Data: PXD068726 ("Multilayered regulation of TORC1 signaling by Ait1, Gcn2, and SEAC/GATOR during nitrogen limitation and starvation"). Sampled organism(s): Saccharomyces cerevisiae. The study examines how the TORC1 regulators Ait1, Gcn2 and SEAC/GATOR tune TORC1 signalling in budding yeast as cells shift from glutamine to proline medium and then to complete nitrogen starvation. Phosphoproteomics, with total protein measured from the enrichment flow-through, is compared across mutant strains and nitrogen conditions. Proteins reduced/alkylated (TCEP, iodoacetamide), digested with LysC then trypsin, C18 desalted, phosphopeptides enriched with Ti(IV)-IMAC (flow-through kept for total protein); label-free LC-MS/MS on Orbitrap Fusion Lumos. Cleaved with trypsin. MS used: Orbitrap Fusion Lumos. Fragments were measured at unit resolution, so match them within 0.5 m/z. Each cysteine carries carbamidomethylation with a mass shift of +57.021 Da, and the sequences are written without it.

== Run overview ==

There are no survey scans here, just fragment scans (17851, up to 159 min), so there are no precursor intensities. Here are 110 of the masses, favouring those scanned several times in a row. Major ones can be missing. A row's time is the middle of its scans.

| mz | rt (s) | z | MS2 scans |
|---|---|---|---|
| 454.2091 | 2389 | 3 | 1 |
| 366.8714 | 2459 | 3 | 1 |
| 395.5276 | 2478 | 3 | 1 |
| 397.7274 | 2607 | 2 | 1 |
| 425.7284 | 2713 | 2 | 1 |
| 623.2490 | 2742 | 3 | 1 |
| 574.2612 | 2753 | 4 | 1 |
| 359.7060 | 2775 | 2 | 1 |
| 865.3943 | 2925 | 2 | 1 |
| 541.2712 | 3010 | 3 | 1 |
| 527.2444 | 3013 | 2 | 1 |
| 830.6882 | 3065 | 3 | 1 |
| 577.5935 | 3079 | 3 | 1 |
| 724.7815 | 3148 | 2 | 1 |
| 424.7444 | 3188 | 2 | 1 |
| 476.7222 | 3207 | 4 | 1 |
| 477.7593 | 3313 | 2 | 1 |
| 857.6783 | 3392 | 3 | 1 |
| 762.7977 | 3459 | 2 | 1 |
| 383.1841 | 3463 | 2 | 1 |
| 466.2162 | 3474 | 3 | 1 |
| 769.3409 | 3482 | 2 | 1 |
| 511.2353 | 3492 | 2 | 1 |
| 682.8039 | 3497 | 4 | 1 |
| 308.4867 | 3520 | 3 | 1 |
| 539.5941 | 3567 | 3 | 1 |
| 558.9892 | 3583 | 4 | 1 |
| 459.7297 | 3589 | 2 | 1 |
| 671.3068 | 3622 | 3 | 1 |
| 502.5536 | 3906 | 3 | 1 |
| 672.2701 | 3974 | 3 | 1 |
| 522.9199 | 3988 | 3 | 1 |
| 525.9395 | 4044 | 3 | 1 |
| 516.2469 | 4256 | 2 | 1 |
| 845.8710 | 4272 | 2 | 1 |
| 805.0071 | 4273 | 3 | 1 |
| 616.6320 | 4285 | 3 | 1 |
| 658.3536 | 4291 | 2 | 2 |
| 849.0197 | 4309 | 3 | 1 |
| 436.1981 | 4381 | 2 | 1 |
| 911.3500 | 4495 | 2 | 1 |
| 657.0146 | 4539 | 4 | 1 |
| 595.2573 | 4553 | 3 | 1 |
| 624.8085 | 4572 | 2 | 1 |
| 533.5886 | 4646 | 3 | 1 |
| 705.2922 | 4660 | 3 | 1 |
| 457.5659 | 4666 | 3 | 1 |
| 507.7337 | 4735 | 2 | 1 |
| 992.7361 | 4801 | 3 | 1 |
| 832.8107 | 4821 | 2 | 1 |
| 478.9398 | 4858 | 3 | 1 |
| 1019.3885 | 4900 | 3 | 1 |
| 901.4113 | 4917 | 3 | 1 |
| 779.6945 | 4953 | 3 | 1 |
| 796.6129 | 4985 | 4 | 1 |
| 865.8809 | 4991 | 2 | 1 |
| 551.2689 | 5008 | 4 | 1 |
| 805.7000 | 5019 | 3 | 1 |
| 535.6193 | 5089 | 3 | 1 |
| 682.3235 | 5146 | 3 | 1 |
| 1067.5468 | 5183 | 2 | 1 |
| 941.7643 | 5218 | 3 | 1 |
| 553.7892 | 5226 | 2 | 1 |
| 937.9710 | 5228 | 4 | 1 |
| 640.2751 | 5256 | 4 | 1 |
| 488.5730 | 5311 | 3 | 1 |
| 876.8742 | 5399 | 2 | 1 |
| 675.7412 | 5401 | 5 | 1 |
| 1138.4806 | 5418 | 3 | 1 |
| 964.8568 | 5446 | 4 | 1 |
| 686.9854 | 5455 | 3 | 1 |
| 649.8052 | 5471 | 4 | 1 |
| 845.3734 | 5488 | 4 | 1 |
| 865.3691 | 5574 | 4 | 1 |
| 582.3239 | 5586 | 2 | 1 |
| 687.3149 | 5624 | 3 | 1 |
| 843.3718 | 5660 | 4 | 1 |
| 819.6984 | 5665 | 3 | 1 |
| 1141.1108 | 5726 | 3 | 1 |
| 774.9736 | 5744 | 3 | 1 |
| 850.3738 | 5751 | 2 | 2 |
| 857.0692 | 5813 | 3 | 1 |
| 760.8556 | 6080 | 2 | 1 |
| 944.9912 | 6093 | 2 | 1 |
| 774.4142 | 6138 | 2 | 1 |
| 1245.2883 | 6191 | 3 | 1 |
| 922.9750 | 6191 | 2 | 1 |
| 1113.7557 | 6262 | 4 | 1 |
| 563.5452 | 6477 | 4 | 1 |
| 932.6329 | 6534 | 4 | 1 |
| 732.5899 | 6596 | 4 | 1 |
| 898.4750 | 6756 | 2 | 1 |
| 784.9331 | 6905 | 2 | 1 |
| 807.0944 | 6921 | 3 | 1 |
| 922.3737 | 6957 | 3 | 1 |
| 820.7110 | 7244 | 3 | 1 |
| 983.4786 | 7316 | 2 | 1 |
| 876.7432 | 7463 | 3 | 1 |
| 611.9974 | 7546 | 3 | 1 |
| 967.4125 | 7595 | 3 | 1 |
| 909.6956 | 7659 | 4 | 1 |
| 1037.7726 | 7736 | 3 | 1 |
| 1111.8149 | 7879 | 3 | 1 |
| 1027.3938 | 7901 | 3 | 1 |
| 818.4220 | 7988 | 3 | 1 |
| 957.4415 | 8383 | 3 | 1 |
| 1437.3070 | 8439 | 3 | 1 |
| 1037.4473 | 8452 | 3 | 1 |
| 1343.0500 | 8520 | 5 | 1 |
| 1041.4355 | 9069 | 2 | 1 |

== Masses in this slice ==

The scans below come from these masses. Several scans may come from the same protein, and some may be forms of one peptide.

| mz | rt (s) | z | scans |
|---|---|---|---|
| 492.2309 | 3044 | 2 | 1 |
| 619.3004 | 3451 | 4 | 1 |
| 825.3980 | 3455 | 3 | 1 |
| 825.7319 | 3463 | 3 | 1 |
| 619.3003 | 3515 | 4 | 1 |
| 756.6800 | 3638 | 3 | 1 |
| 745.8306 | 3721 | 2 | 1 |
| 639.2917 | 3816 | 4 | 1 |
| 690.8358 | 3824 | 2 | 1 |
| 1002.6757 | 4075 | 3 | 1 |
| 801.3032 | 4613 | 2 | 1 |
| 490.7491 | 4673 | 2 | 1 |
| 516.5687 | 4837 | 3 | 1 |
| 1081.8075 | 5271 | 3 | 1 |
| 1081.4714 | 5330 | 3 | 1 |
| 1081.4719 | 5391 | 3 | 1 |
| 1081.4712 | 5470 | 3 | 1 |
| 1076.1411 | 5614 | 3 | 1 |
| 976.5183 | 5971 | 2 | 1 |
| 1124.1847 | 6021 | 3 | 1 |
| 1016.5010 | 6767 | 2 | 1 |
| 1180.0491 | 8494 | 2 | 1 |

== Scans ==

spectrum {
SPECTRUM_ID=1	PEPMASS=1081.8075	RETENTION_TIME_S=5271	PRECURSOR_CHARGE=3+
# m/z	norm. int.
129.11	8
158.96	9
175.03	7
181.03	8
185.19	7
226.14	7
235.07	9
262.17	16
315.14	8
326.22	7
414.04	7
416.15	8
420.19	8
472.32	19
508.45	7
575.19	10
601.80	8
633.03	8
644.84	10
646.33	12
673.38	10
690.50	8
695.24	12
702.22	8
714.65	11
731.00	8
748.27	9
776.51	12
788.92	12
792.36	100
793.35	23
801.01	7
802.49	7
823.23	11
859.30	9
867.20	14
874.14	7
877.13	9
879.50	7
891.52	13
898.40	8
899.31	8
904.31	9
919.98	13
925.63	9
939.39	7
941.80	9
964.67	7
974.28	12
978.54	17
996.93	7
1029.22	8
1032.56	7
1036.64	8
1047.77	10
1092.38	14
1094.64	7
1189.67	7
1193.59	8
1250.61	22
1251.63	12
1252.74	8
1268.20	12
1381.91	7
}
Assignment: TGS(ph)PHLPQGTM(ox)DAEQTNMGTNSVPTSSASSR picked at isotope +1, probability 0.90 or T(ph)GSPHLPQGTM(ox)DAEQTNMGTNSVPTSSASSR picked at isotope +1, probability 0.05
The peaks do not settle the modification site.
Peaks accounted for (first sequence): 158.96 b2; 175.03 y1; 262.17 y2; 326.22 b3; 420.19 y4; 575.19 b6-H3PO4; 646.33 b13-H3PO4 2+; 673.38 b6; 695.24 y7 or b13 2+; 748.27 y15 2+; 792.36 y8; 793.35 y8 M+1; 891.52 y9; 898.40 b8; 978.54 y10; 996.93 b18 2+; 1092.38 y11; 1193.59 y12; 1250.61 y13; 1251.63 y13 M+1

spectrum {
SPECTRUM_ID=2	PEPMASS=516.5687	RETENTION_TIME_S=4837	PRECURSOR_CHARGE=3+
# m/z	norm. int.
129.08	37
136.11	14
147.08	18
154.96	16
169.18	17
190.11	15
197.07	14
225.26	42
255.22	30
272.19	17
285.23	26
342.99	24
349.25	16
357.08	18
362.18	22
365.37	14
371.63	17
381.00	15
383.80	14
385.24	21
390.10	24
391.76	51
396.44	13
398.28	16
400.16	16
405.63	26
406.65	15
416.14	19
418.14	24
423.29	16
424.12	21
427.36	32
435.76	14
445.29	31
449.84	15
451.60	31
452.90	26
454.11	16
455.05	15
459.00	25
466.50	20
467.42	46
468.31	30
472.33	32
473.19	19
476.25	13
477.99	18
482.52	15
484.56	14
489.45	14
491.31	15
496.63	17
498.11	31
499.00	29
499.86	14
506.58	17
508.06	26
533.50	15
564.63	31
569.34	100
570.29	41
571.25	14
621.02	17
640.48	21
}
Assignment: SHS(ph)LVS(ph)HAPSIPR, probability 0.65 or S(ph)HSLVS(ph)HAPSIPR, probability 0.30
The peaks do not settle the modification site.
Peaks accounted for (first sequence): 225.26 b2; 272.19 y2; 385.24 y3; 472.33 y4; 569.34 y5; 570.29 y5 M+1; 640.48 y6

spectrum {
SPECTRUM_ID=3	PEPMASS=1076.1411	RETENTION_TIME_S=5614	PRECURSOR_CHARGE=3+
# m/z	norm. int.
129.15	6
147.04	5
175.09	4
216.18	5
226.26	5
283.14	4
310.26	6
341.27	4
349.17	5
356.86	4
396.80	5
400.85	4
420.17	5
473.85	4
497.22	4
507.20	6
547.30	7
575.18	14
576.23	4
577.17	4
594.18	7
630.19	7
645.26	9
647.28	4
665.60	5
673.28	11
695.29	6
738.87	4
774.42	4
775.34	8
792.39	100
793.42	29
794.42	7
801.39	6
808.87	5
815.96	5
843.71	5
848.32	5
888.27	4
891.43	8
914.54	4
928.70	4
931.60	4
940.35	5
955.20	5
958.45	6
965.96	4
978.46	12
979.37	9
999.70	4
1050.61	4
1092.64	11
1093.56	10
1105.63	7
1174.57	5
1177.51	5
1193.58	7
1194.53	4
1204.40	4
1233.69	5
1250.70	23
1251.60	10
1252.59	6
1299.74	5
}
Assignment: TGS(ph)PHLPQGTMDAEQTNMGTNSVPTSSASSR, probability 0.70 or T(ph)GSPHLPQGTMDAEQTNMGTNSVPTSSASSR, probability 0.30
The peaks do not settle the modification site.
Peaks accounted for (first sequence): 175.09 y1; 349.17 y3; 396.80 y8 2+; 400.85 b8-H3PO4 2+; 420.17 y4; 507.20 y5; 575.18 b6-H3PO4; 645.26 a6; 673.28 b6; 695.29 y7; 774.42 y8-H2O; 775.34 y8-NH3; 792.39 y8; 793.42 y8 M+1; 815.96 b15 2+; 891.43 y9; 958.45 b10-H3PO4; 978.46 y10; 979.37 y10 M+1; 1092.64 y11; 1193.58 y12; 1194.53 y12 M+1; 1250.70 y13; 1251.60 y13 M+1

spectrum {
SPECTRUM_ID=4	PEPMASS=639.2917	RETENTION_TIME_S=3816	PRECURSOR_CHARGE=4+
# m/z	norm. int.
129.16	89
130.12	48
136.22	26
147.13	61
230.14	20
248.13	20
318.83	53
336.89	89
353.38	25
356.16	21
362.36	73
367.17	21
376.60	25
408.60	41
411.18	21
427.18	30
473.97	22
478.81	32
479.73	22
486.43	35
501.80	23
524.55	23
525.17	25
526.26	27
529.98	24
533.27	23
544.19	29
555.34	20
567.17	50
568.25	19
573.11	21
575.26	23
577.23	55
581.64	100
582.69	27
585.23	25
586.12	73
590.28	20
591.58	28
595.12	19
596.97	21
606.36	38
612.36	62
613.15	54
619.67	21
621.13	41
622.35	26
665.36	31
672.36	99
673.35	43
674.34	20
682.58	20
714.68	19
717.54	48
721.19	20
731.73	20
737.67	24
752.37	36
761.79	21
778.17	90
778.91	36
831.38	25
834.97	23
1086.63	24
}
Assignment: ETERS(ph)PSSS(ph)PIHNATKPEEAVK, probability 0.45 or ETERS(ph)PS(ph)SSPIHNATKPEEAVK, probability 0.15 or ETERS(ph)PSS(ph)SPIHNATKPEEAVK, probability 0.10 or ETERSPSS(ph)S(ph)PIHNATKPEEAVK, probability 0.10
The peaks do not settle the modification site.
Peaks accounted for (first sequence): 129.16 y1-H2O; 147.13 y1; 336.89 y6 2+; 408.60 y11 3+; 478.81 y13 3+; 575.26 y5; 585.23 b5-H3PO4; 612.36 y11 2+; 672.36 y6; 673.35 y6 M+1; 717.54 y13 2+; 1086.63 y10

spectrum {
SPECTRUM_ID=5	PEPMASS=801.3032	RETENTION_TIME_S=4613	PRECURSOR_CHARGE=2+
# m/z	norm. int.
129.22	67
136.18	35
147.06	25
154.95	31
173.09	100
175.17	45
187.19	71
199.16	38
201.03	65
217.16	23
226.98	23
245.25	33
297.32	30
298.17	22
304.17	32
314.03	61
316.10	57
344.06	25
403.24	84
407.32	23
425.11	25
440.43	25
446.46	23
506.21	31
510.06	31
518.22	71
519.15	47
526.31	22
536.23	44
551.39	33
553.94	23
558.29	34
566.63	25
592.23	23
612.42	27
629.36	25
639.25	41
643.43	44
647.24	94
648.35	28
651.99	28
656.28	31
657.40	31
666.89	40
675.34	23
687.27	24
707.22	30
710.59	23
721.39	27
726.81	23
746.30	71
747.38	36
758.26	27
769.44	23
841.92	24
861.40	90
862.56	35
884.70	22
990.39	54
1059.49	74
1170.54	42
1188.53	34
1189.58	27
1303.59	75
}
Assignment: AEDES(ph)EDVEDVER, probability 0.99
Peaks accounted for: 173.09 a2; 175.17 y1; 201.03 b2; 304.17 y2; 316.10 b3; 403.24 y3; 518.22 y4; 647.24 y5; 648.35 y5 M+1; 746.30 y6; 747.38 y6 M+1; 758.26 b7-H3PO4; 861.40 y7; 862.56 y7 M+1; 990.39 y8; 1059.49 y9-H3PO4; 1188.53 y10-H3PO4; 1189.58 y10-H3PO4 M+1; 1303.59 y11-H3PO4

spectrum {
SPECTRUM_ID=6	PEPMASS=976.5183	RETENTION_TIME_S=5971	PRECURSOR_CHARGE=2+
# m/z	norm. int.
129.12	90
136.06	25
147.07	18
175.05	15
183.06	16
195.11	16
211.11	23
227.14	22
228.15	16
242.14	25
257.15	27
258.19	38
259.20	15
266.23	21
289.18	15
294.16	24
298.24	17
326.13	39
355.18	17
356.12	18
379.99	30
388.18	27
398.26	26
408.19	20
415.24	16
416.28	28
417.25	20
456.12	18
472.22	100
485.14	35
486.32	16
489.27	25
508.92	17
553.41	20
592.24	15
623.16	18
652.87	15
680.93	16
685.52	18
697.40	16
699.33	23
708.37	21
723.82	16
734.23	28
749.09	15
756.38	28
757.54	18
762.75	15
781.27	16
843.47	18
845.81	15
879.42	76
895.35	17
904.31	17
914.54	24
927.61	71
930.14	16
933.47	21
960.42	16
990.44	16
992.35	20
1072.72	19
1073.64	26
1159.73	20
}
Assignment: SSKIS(ph)PLSASASGPLTLQK, probability 0.95
Peaks accounted for: 129.12 y1-H2O; 147.07 y1 or a2; 175.05 b2; 257.15 y2-H2O; 388.18 y3; 398.26 b4-H2O; 416.28 b4; 472.22 y4-NH3; 485.14 b5-H3PO4; 489.27 y4; 685.52 y14 2+; 699.33 y6; 756.38 y7; 757.54 y7 M+1; 843.47 y8; 914.54 y9; 927.61 precursor-H3PO4 2+; 933.47 b9-H2O or y18 2+; 1159.73 y12

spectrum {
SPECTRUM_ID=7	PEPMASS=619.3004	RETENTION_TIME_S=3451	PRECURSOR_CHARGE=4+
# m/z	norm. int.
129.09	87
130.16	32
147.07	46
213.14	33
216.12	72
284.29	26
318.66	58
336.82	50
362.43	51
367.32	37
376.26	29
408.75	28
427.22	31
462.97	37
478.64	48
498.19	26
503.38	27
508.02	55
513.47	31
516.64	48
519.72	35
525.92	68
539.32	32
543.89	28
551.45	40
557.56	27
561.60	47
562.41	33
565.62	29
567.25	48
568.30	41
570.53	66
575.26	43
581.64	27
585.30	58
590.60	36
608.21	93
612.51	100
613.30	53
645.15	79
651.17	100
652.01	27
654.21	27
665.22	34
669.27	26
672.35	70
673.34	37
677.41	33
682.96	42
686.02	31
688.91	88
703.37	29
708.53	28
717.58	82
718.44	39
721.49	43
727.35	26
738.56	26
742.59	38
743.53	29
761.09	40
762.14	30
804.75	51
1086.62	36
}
Assignment: ETERS(ph)PSSSPIHNATKPEEAVK, probability 0.70 or ET(ph)ERSPSSSPIHNATKPEEAVK, probability 0.20
The peaks do not settle the modification site.
Peaks accounted for (first sequence): 129.09 y1-H2O; 147.07 y1; 408.75 y11 3+; 498.19 b4-H2O; 543.89 y10 2+; 565.62 y16 3+; 575.26 y5; 585.30 b5-H3PO4; 612.51 y11 2+; 669.27 y12 2+; 672.35 y6; 673.34 y6 M+1; 708.53 y13-H2O 2+; 717.58 y13 2+; 738.56 b14-H3PO4 2+; 761.09 y14 2+; 804.75 y15 2+; 1086.62 y10

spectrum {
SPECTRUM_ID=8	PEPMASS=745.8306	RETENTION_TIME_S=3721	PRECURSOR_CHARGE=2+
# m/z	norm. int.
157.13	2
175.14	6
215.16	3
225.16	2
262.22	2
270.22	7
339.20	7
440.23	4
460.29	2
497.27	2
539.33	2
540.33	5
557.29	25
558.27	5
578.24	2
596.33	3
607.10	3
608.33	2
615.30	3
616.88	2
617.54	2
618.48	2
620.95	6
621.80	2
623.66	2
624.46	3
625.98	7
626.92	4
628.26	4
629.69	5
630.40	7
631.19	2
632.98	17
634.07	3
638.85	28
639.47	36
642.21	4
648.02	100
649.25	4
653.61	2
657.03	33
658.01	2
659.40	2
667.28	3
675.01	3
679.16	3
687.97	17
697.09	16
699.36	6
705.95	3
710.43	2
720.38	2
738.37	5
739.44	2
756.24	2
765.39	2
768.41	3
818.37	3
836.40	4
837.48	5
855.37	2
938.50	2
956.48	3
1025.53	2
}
Assignment: RLS(ph)TSS(ph)AAPPTSR, probability 0.50 or RLS(ph)TS(ph)SAAPPTSR, probability 0.40
The peaks do not settle the modification site.
Peaks accounted for (first sequence): 157.13 y1-H2O; 175.14 y1; 262.22 y2; 270.22 b2; 339.20 b3-H3PO4; 440.23 b4-H3PO4; 460.29 y4; 539.33 y5-H2O; 540.33 y5-NH3; 557.29 y5; 558.27 y5 M+1; 628.26 y6; 697.09 precursor-H3PO4 2+; 699.36 y7; 765.39 b7-H3PO4; 768.41 y8-H3PO4; 836.40 b8-H3PO4; 855.37 y9-H3PO4; 956.48 y10-H3PO4

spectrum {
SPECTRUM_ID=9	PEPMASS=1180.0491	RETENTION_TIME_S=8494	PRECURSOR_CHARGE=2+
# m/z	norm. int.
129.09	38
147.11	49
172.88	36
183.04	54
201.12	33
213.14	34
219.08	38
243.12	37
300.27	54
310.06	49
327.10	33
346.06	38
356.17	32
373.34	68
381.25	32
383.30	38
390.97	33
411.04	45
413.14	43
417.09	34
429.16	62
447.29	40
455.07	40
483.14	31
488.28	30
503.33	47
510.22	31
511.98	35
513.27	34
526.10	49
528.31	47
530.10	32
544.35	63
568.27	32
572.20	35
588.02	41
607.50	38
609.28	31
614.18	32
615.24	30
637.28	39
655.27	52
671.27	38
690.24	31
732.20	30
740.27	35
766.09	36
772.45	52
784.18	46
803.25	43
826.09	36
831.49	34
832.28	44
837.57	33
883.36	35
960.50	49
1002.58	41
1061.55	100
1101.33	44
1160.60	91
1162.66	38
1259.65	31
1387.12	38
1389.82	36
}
Assignment: VTES(ph)ETEDEVVTESELELIK, probability 0.50 or VTESET(ph)EDEVVTESELELIK, probability 0.40 or VT(ph)ESETEDEVVTESELELIK, probability 0.05
The peaks do not settle the modification site.
Peaks accounted for (first sequence): 129.09 y1-H2O; 147.11 y1; 201.12 b2; 373.34 y3; 831.49 y7; 960.50 y8; 1061.55 y9; 1160.60 y10; 1259.65 y11

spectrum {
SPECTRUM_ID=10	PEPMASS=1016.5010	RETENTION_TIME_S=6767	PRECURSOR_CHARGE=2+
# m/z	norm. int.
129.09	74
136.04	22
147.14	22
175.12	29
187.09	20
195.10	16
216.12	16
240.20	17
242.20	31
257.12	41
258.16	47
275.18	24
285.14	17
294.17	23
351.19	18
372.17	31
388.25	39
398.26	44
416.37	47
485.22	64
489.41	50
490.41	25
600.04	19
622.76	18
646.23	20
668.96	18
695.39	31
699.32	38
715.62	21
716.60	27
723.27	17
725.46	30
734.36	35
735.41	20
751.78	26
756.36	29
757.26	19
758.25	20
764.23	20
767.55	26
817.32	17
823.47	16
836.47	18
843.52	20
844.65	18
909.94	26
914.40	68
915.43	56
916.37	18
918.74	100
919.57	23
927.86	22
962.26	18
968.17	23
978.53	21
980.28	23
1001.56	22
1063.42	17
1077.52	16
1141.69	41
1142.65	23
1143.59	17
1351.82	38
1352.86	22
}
Against scan 6, the neutral mass is about 79.97 Da heavier. The peaks in common include scan 6's b2, b4, y3, y4, y6, y7, y8 and y9. Moved by the same mass, divided by the ion's charge: scan 6's y14 2+ to 725.46.
Assignment: SSKIS(ph)PLS(ph)ASASGPLTLQK, probability 0.80 or SSKIS(ph)PLSAS(ph)ASGPLTLQK, probability 0.15
The peaks do not settle the modification site.
Peaks accounted for (first sequence): 129.09 y1-H2O; 147.14 y1 or a2; 175.12 b2; 257.12 y2-H2O; 275.18 y2 or a3; 285.14 b3-H2O; 388.25 y3; 398.26 b4-H2O; 416.37 b4; 485.22 b5-H3PO4; 489.41 y4; 695.39 b7-H3PO4; 699.32 y6; 725.46 y14 2+; 756.36 y7; 757.26 y7 M+1; 843.52 y8; 914.40 y9; 1001.56 y10; 1141.69 y12-H3PO4; 1142.65 y12-H3PO4 M+1; 1351.82 y14-H3PO4

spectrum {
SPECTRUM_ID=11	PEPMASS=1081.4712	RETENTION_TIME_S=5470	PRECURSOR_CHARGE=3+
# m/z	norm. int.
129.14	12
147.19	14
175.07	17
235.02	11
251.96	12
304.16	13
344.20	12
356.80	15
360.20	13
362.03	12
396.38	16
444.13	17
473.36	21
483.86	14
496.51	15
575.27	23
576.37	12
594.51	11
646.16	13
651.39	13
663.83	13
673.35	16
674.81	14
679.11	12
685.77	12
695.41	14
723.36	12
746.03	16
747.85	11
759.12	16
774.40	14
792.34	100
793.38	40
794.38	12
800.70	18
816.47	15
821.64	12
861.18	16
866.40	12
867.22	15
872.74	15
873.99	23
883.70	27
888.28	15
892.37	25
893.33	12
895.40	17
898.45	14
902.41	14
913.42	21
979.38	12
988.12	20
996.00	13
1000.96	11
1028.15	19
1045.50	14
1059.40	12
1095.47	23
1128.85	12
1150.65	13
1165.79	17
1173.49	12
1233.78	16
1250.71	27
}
Assignment: TGS(ph)PHLPQGTMDAEQTNM(ox)GTNSVPTSSASSR, probability 0.65 or TGS(ph)PHLPQGTM(ox)DAEQTNMGTNSVPTSSASSR, probability 0.15 or T(ph)GSPHLPQGTM(ox)DAEQTNMGTNSVPTSSASSR, probability 0.05
The peaks do not settle the modification site.
Peaks accounted for (first sequence): 175.07 y1; 575.27 b6-H3PO4; 594.51 b11 2+ or y6; 673.35 b6; 695.41 y7; 774.40 y8-H2O; 792.34 y8; 793.38 y8 M+1; 866.40 b16 2+; 898.45 b8; 988.12 b18-H2O 2+; 1173.49 y23 2+; 1250.71 y13

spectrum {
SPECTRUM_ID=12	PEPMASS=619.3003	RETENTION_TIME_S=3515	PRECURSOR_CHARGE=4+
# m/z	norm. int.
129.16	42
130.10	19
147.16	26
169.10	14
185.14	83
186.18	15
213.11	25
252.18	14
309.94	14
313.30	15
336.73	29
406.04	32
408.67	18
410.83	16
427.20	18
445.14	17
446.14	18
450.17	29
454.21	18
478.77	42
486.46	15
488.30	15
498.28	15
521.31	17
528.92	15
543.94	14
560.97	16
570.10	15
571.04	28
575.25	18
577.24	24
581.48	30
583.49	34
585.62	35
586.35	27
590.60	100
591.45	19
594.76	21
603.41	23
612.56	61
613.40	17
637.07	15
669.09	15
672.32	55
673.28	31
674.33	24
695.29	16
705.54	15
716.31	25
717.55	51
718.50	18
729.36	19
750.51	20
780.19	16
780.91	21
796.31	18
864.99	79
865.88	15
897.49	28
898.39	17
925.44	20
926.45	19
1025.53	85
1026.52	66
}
Assignment: ETERSPSSS(ph)PIHNATKPEEAVK, probability 0.50 or ETERSPS(ph)SSPIHNATKPEEAVK, probability 0.15 or ETERSPSS(ph)SPIHNATKPEEAVK, probability 0.15 or ETERS(ph)PSSSPIHNATKPEEAVK, probability 0.10
The peaks do not settle the modification site.
Peaks accounted for (first sequence): 129.16 y1-H2O; 147.16 y1; 213.11 b2-H2O; 336.73 y6 2+; 446.14 y4; 478.77 y13 3+; 498.28 b4-H2O; 543.94 y10 2+; 575.25 y5; 577.24 b11-H3PO4 2+; 586.35 b5-NH3 or y16-H2O 3+; 603.41 b5 or y11-H2O 2+; 612.56 y11 2+; 669.09 y12 2+; 672.32 y6; 673.28 y6 M+1; 695.29 b12 2+; 717.55 y13 2+

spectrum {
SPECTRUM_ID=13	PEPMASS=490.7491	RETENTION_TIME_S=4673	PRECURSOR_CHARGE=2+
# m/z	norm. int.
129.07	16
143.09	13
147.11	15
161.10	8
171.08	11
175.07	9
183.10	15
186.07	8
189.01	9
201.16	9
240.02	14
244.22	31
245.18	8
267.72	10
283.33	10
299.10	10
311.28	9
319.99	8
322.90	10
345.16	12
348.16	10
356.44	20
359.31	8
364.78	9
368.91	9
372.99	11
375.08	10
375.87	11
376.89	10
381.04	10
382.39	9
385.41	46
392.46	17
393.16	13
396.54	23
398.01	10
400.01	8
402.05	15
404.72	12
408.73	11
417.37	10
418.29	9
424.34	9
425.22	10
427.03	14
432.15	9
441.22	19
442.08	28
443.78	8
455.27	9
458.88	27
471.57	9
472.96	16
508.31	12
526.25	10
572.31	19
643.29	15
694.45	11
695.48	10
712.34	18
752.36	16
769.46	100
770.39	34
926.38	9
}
Assignment: IGS(ph)ALNTPK, probability 0.99
Peaks accounted for: 129.07 y1-H2O; 143.09 a2; 147.11 y1; 171.08 b2; 240.02 b3-H3PO4; 244.22 y2; 319.99 b3-H2O; 345.16 y3; 385.41 y8-H3PO4 2+; 441.22 y4-H2O; 572.31 y5; 643.29 y6; 712.34 y7-H3PO4; 769.46 y8-H3PO4; 770.39 y8-H3PO4 M+1

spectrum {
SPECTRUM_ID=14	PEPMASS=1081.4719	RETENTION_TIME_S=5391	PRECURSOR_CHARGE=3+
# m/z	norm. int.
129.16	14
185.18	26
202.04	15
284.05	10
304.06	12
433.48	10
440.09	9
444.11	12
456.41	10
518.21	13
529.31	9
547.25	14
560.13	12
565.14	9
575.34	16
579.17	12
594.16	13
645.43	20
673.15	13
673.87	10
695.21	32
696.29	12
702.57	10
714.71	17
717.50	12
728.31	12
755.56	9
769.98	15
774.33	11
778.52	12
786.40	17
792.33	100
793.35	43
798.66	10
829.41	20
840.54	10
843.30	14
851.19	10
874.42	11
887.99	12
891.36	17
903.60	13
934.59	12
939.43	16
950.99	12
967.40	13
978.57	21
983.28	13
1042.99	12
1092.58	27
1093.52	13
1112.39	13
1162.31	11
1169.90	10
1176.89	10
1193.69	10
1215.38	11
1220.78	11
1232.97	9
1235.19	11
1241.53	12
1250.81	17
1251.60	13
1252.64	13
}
Assignment: TGS(ph)PHLPQGTMDAEQTNM(ox)GTNSVPTSSASSR, probability 0.55 or T(ph)GSPHLPQGTM(ox)DAEQTNMGTNSVPTSSASSR, probability 0.20 or T(ph)GSPHLPQGTMDAEQTNM(ox)GTNSVPTSSASSR, probability 0.15
The peaks do not settle the modification site.
Peaks accounted for (first sequence): 560.13 b5; 575.34 b6-H3PO4; 594.16 y6; 673.15 b6; 695.21 y7; 696.29 y7 M+1; 774.33 y8-H2O; 792.33 y8; 793.35 y8 M+1; 874.42 b17-H3PO4 2+ or y9-NH3; 891.36 y9; 978.57 y10; 1092.58 y11; 1093.52 y11 M+1; 1176.89 b23-H3PO4 2+ or b22 2+; 1193.69 y12

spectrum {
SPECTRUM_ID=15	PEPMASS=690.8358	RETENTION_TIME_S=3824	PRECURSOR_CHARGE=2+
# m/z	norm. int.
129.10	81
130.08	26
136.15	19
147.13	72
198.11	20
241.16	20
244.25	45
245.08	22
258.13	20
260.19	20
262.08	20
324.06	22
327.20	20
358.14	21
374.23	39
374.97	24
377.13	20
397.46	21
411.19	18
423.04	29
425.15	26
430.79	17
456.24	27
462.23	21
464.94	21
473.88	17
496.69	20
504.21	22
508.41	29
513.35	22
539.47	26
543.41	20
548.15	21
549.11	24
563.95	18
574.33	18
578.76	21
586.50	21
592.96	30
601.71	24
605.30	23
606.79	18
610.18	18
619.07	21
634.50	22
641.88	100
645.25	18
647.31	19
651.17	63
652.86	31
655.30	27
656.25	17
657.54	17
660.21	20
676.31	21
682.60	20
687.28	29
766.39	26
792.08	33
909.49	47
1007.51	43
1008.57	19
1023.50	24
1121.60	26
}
Assignment: TRS(ph)PELQDNLK, probability 0.95 or T(ph)RSPELQDNLK, probability 0.05
The peaks do not settle the modification site.
Peaks accounted for (first sequence): 129.10 y1-H2O; 147.13 y1; 241.16 b2-NH3; 258.13 b2; 260.19 y2; 327.20 b3-H3PO4; 374.23 y3; 425.15 b3; 504.21 b4-H2O; 641.88 precursor-H3PO4 2+; 651.17 b5; 909.49 b8-H3PO4; 1007.51 b8; 1008.57 b8 M+1; 1023.50 b9-H3PO4; 1121.60 b9

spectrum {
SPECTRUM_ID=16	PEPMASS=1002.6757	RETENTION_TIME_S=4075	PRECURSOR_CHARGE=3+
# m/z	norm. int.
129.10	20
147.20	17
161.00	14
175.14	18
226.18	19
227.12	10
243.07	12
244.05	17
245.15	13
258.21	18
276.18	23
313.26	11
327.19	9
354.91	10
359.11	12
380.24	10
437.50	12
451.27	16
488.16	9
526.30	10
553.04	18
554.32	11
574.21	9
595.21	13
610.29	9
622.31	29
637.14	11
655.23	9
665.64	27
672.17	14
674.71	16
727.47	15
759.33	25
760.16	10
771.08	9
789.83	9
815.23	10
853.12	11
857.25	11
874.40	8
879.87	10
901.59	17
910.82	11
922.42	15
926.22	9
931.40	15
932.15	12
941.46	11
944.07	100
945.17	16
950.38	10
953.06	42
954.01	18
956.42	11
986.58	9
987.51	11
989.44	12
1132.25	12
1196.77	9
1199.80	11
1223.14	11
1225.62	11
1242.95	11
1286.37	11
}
Assignment: GMNQS(ph)ENDDDENNDEDDDDHGNFER, probability 0.99
Peaks accounted for: 161.00 a2; 175.14 y1; 226.18 y3 2+; 380.24 y6 2+; 451.27 y3; 610.29 y10 2+; 622.31 y5; 759.33 y6; 760.16 y6 M+1; 874.40 y7; 910.82 y15 2+; 956.42 b8; 989.44 y8

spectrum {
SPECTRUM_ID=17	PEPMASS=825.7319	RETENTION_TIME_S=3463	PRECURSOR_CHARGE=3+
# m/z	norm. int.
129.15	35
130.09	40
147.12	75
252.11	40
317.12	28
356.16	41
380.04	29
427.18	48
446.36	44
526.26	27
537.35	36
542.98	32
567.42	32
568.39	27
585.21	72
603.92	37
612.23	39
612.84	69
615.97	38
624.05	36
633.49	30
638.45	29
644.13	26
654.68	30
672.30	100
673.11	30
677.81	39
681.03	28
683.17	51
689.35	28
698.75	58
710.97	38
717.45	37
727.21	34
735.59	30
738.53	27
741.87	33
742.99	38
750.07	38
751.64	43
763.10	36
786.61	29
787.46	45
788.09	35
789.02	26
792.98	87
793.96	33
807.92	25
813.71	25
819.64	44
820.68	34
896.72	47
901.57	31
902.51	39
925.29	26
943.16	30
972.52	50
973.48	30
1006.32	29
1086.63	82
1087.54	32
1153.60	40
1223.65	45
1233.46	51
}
Assignment: ETERS(ph)PSSSPIHNATKPEEAVK picked at isotope +1, probability 0.65 or ETERSPSSS(ph)PIHNATKPEEAVK picked at isotope +1, probability 0.15 or ET(ph)ERSPSSSPIHNATKPEEAVK picked at isotope +1, probability 0.10 or ETERSPSS(ph)SPIHNATKPEEAVK picked at isotope +1, probability 0.05
The peaks do not settle the modification site.
Peaks accounted for (first sequence): 129.15 y1-H2O; 147.12 y1; 317.12 y3; 446.36 y4; 526.26 b15-H3PO4 3+; 612.23 y11 2+; 672.30 y6; 673.11 y6 M+1; 683.17 b5; 717.45 y13 2+; 738.53 b14-H3PO4 2+; 787.46 b14 2+; 792.98 precursor-H3PO4 3+; 819.64 precursor-H2O 3+; 896.72 y17 2+; 901.57 y8; 972.52 y9; 973.48 y9 M+1; 1006.32 b18-H2O 2+ or b18-NH3 2+; 1086.63 y10; 1087.54 y10 M+1; 1153.60 b11-H3PO4; 1223.65 y11

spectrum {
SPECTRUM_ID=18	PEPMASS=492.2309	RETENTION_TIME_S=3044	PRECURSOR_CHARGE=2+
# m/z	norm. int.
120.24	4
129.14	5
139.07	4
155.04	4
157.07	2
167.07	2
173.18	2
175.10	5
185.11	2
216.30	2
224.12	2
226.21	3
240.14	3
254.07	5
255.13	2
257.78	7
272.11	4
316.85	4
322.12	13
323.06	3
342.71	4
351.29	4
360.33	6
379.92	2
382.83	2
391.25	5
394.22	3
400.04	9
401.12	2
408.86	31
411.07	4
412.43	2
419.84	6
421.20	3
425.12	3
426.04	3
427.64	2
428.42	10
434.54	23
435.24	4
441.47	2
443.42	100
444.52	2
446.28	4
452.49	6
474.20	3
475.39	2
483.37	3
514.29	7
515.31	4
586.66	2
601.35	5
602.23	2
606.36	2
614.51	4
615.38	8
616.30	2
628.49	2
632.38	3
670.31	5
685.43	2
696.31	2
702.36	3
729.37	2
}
Assignment: SPS(ph)GFRPR, probability 0.55 or S(ph)PSGFRPR, probability 0.40
The peaks do not settle the modification site.
Peaks accounted for (first sequence): 167.07 b2-H2O; 175.10 y1; 185.11 b2; 254.07 b3-H3PO4; 272.11 y2; 400.04 y6 2+ or y7-H3PO4 2+; 408.86 b4; 428.42 y3; 443.42 precursor-H3PO4 2+; 615.38 y5-NH3; 616.30 y5-NH3 M+1; 632.38 y5

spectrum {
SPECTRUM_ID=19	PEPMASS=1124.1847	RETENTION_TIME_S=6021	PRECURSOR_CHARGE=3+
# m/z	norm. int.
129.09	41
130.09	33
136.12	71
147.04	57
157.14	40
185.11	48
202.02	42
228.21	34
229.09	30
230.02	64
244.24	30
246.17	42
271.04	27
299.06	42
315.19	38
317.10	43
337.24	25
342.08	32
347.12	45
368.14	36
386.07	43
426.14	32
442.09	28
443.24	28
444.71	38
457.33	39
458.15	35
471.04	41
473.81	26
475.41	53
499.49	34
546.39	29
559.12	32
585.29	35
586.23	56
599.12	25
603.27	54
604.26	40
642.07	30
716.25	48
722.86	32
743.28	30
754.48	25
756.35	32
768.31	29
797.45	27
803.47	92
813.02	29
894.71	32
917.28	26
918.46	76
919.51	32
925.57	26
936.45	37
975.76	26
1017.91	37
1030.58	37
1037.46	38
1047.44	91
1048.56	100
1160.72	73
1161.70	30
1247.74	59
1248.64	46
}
Assignment: INNSGSNNNDNSNYTQSPSNSLEDSIQQTVK picked at isotope +1, probability 0.90
Peaks accounted for: 129.09 y1-H2O; 136.12 Y immonium; 147.04 y1; 228.21 b2 or y2-H2O; 246.17 y2; 342.08 b3; 347.12 y3; 475.41 y4; 603.27 y5; 716.25 y6; 803.47 y7; 918.46 y8; 919.51 y8 M+1; 1047.44 y9; 1160.72 y10; 1161.70 y10 M+1; 1247.74 y11; 1248.64 y11 M+1

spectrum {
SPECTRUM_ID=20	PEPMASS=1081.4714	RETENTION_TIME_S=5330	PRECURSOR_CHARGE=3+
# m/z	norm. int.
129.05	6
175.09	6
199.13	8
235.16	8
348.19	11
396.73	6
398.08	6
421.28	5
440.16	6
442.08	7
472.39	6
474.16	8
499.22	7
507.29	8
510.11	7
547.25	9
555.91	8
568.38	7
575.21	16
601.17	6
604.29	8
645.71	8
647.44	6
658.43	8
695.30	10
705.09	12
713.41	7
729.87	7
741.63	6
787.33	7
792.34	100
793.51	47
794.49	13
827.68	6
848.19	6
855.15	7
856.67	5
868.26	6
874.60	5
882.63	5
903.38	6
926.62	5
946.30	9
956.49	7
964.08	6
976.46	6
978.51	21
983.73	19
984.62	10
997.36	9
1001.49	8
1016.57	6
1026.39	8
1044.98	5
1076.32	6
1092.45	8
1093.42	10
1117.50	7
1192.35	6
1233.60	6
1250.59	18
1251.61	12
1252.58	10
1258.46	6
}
Assignment: TGS(ph)PHLPQGTM(ox)DAEQTNMGTNSVPTSSASSR, probability 0.45 or T(ph)GSPHLPQGTM(ox)DAEQTNMGTNSVPTSSASSR, probability 0.25 or TGSPHLPQGTMDAEQT(ph)NM(ox)GTNSVPTSSASSR, probability 0.10 or TGSPHLPQGTM(ox)DAEQT(ph)NMGTNSVPTSSASSR, probability 0.05
The peaks do not settle the modification site.
Peaks accounted for (first sequence): 175.09 y1; 348.19 y7 2+; 396.73 y8 2+; 507.29 y5; 547.25 y11 2+; 575.21 b6-H3PO4; 695.30 y7; 792.34 y8; 793.51 y8 M+1; 882.63 b17-H3PO4 2+; 976.46 b19-H3PO4 2+; 978.51 y10; 997.36 b18 2+; 1092.45 y11; 1233.60 y13-NH3; 1250.59 y13; 1251.61 y13 M+1

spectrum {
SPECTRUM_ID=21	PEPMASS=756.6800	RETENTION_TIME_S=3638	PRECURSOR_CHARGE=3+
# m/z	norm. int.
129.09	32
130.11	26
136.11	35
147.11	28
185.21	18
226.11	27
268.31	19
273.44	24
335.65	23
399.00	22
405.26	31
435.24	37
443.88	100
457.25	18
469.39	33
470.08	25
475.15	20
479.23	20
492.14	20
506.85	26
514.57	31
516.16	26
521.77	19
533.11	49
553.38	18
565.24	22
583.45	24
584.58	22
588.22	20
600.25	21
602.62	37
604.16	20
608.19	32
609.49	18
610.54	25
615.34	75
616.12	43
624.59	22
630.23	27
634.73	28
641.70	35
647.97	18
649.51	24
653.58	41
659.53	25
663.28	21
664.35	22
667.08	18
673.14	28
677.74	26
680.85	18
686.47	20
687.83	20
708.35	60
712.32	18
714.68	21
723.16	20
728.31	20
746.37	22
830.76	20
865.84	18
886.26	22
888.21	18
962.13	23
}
Assignment: RNVYHTDAASDNAS(ph)APLGSNK, probability 0.98
Peaks accounted for: 129.09 a1 or y1-H2O; 136.11 Y immonium; 147.11 y1; 335.65 b5 2+; 405.26 y4; 443.88 b7 2+; 479.23 b8 2+; 516.16 b4-NH3; 533.11 b4; 615.34 y6; 673.14 b12 2+; 686.47 y7; 708.35 b13 2+; 886.26 b7

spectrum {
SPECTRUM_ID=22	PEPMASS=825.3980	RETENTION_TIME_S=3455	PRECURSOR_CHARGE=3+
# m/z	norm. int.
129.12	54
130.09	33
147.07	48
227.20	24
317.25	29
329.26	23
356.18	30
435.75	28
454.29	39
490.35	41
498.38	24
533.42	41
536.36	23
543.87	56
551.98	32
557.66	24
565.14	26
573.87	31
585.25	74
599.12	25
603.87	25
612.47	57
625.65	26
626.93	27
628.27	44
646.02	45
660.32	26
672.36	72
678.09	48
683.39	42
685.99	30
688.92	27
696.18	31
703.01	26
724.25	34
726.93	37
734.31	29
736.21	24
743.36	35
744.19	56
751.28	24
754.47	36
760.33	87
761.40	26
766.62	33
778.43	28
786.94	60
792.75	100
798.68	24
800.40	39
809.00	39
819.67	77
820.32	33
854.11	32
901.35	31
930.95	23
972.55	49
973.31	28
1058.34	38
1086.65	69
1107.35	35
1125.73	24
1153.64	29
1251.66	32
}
Assignment: ETERS(ph)PSSSPIHNATKPEEAVK, probability 0.55 or ETERSPSSS(ph)PIHNATKPEEAVK, probability 0.25 or ETERSPSS(ph)SPIHNATKPEEAVK, probability 0.10 or ETERSPS(ph)SSPIHNATKPEEAVK, probability 0.05
The peaks do not settle the modification site.
Peaks accounted for (first sequence): 129.12 y1-H2O; 147.07 y1; 317.25 y3; 498.38 b4-H2O; 543.87 y10 2+; 585.25 b5-H3PO4; 612.47 y11 2+; 646.02 b12-H3PO4 2+; 660.32 y12-NH3 2+ or y12-H2O 2+; 672.36 y6; 683.39 b5; 685.99 b12-H2O 2+; 703.01 b13-H3PO4 2+; 778.43 b14-H2O 2+; 792.75 precursor-H3PO4 3+; 800.40 y7; 819.67 precursor-H2O 3+; 901.35 y8 or b17-H3PO4 2+; 930.95 y18-H3PO4 2+; 972.55 y9; 1058.34 y19 2+; 1086.65 y10; 1153.64 b11-H3PO4; 1251.66 b11

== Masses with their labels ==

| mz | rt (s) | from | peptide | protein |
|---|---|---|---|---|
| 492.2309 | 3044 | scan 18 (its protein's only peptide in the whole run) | SPS(ph)GFRPR (site uncertain) | TGL4 (rests on one peptide) |
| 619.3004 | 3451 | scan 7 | ETERS(ph)PSSSPIHNATKPEEAVK (site uncertain) | NOT3 |
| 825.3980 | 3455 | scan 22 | ETERS(ph)PSSSPIHNATKPEEAVK (site uncertain) | NOT3 |
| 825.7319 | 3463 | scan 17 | ETERS(ph)PSSSPIHNATKPEEAVK picked at isotope +1 (site uncertain) | NOT3 |
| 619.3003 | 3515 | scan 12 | ETERSPSSS(ph)PIHNATKPEEAVK (site uncertain) | NOT3 |
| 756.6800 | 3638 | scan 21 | RNVYHTDAASDNAS(ph)APLGSNK | MSC3 |
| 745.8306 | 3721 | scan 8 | RLS(ph)TSS(ph)AAPPTSR (site uncertain) | MSC3 |
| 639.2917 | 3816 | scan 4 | ETERS(ph)PSSS(ph)PIHNATKPEEAVK (only a guess) | NOT3, if the peptide is right |
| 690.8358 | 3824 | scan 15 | TRS(ph)PELQDNLK (site uncertain) | MSC3 |
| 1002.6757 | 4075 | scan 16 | GMNQS(ph)ENDDDENNDEDDDDHGNFER | RLM1 |
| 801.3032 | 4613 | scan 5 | AEDES(ph)EDVEDVER | CDC34 |
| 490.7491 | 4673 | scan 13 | IGS(ph)ALNTPK | NOT3 |
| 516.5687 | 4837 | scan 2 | SHS(ph)LVS(ph)HAPSIPR (site uncertain) | MSC3 |
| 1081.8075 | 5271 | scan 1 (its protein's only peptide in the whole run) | TGS(ph)PHLPQGTM(ox)DAEQTNMGTNSVPTSSASSR picked at isotope +1 (site uncertain) | VIP1 (rests on one peptide) |
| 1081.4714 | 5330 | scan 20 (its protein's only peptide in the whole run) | TGS(ph)PHLPQGTM(ox)DAEQTNMGTNSVPTSSASSR (site uncertain) | VIP1 (rests on one peptide) |
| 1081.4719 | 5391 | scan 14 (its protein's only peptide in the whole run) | TGS(ph)PHLPQGTMDAEQTNM(ox)GTNSVPTSSASSR (site uncertain) | VIP1 (rests on one peptide) |
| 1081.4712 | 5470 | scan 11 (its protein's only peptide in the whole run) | TGS(ph)PHLPQGTMDAEQTNM(ox)GTNSVPTSSASSR (site uncertain) | VIP1 (rests on one peptide) |
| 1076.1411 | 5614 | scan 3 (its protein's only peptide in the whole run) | TGS(ph)PHLPQGTMDAEQTNMGTNSVPTSSASSR (site uncertain) | VIP1 (rests on one peptide) |
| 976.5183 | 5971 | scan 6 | SSKIS(ph)PLSASASGPLTLQK | RLM1 |
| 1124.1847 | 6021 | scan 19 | INNSGSNNNDNSNYTQSPSNSLEDSIQQTVK picked at isotope +1 | RLM1 |
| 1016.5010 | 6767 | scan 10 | SSKIS(ph)PLS(ph)ASASGPLTLQK (site uncertain) | RLM1 |
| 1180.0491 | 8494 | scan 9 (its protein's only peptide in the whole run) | VTES(ph)ETEDEVVTESELELIK (site uncertain) | BPT1 (rests on one peptide) |

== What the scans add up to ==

- Scans 2, 8, 15 and 21: 4 peptides of Meiotic sister-chromatid recombination protein 3 (MSC3, Q05812). These scans cover residues 55-67, 78-90, 354-374 and 646-656 of its 728 residues.
- Scans 6, 10, 16 and 19: 3 peptides of Transcription factor RLM1 (RLM1, Q12224). These scans cover residues 116-140, 283-313 and 370-388 of its 676 residues.
- Scans 7, 12, 13, 17 and 22: 2 peptides of General negative regulator of transcription subunit 3 (NOT3, P06102). These scans cover residues 318-339 and 448-456 of its 836 residues. Scan 4 may belong here too.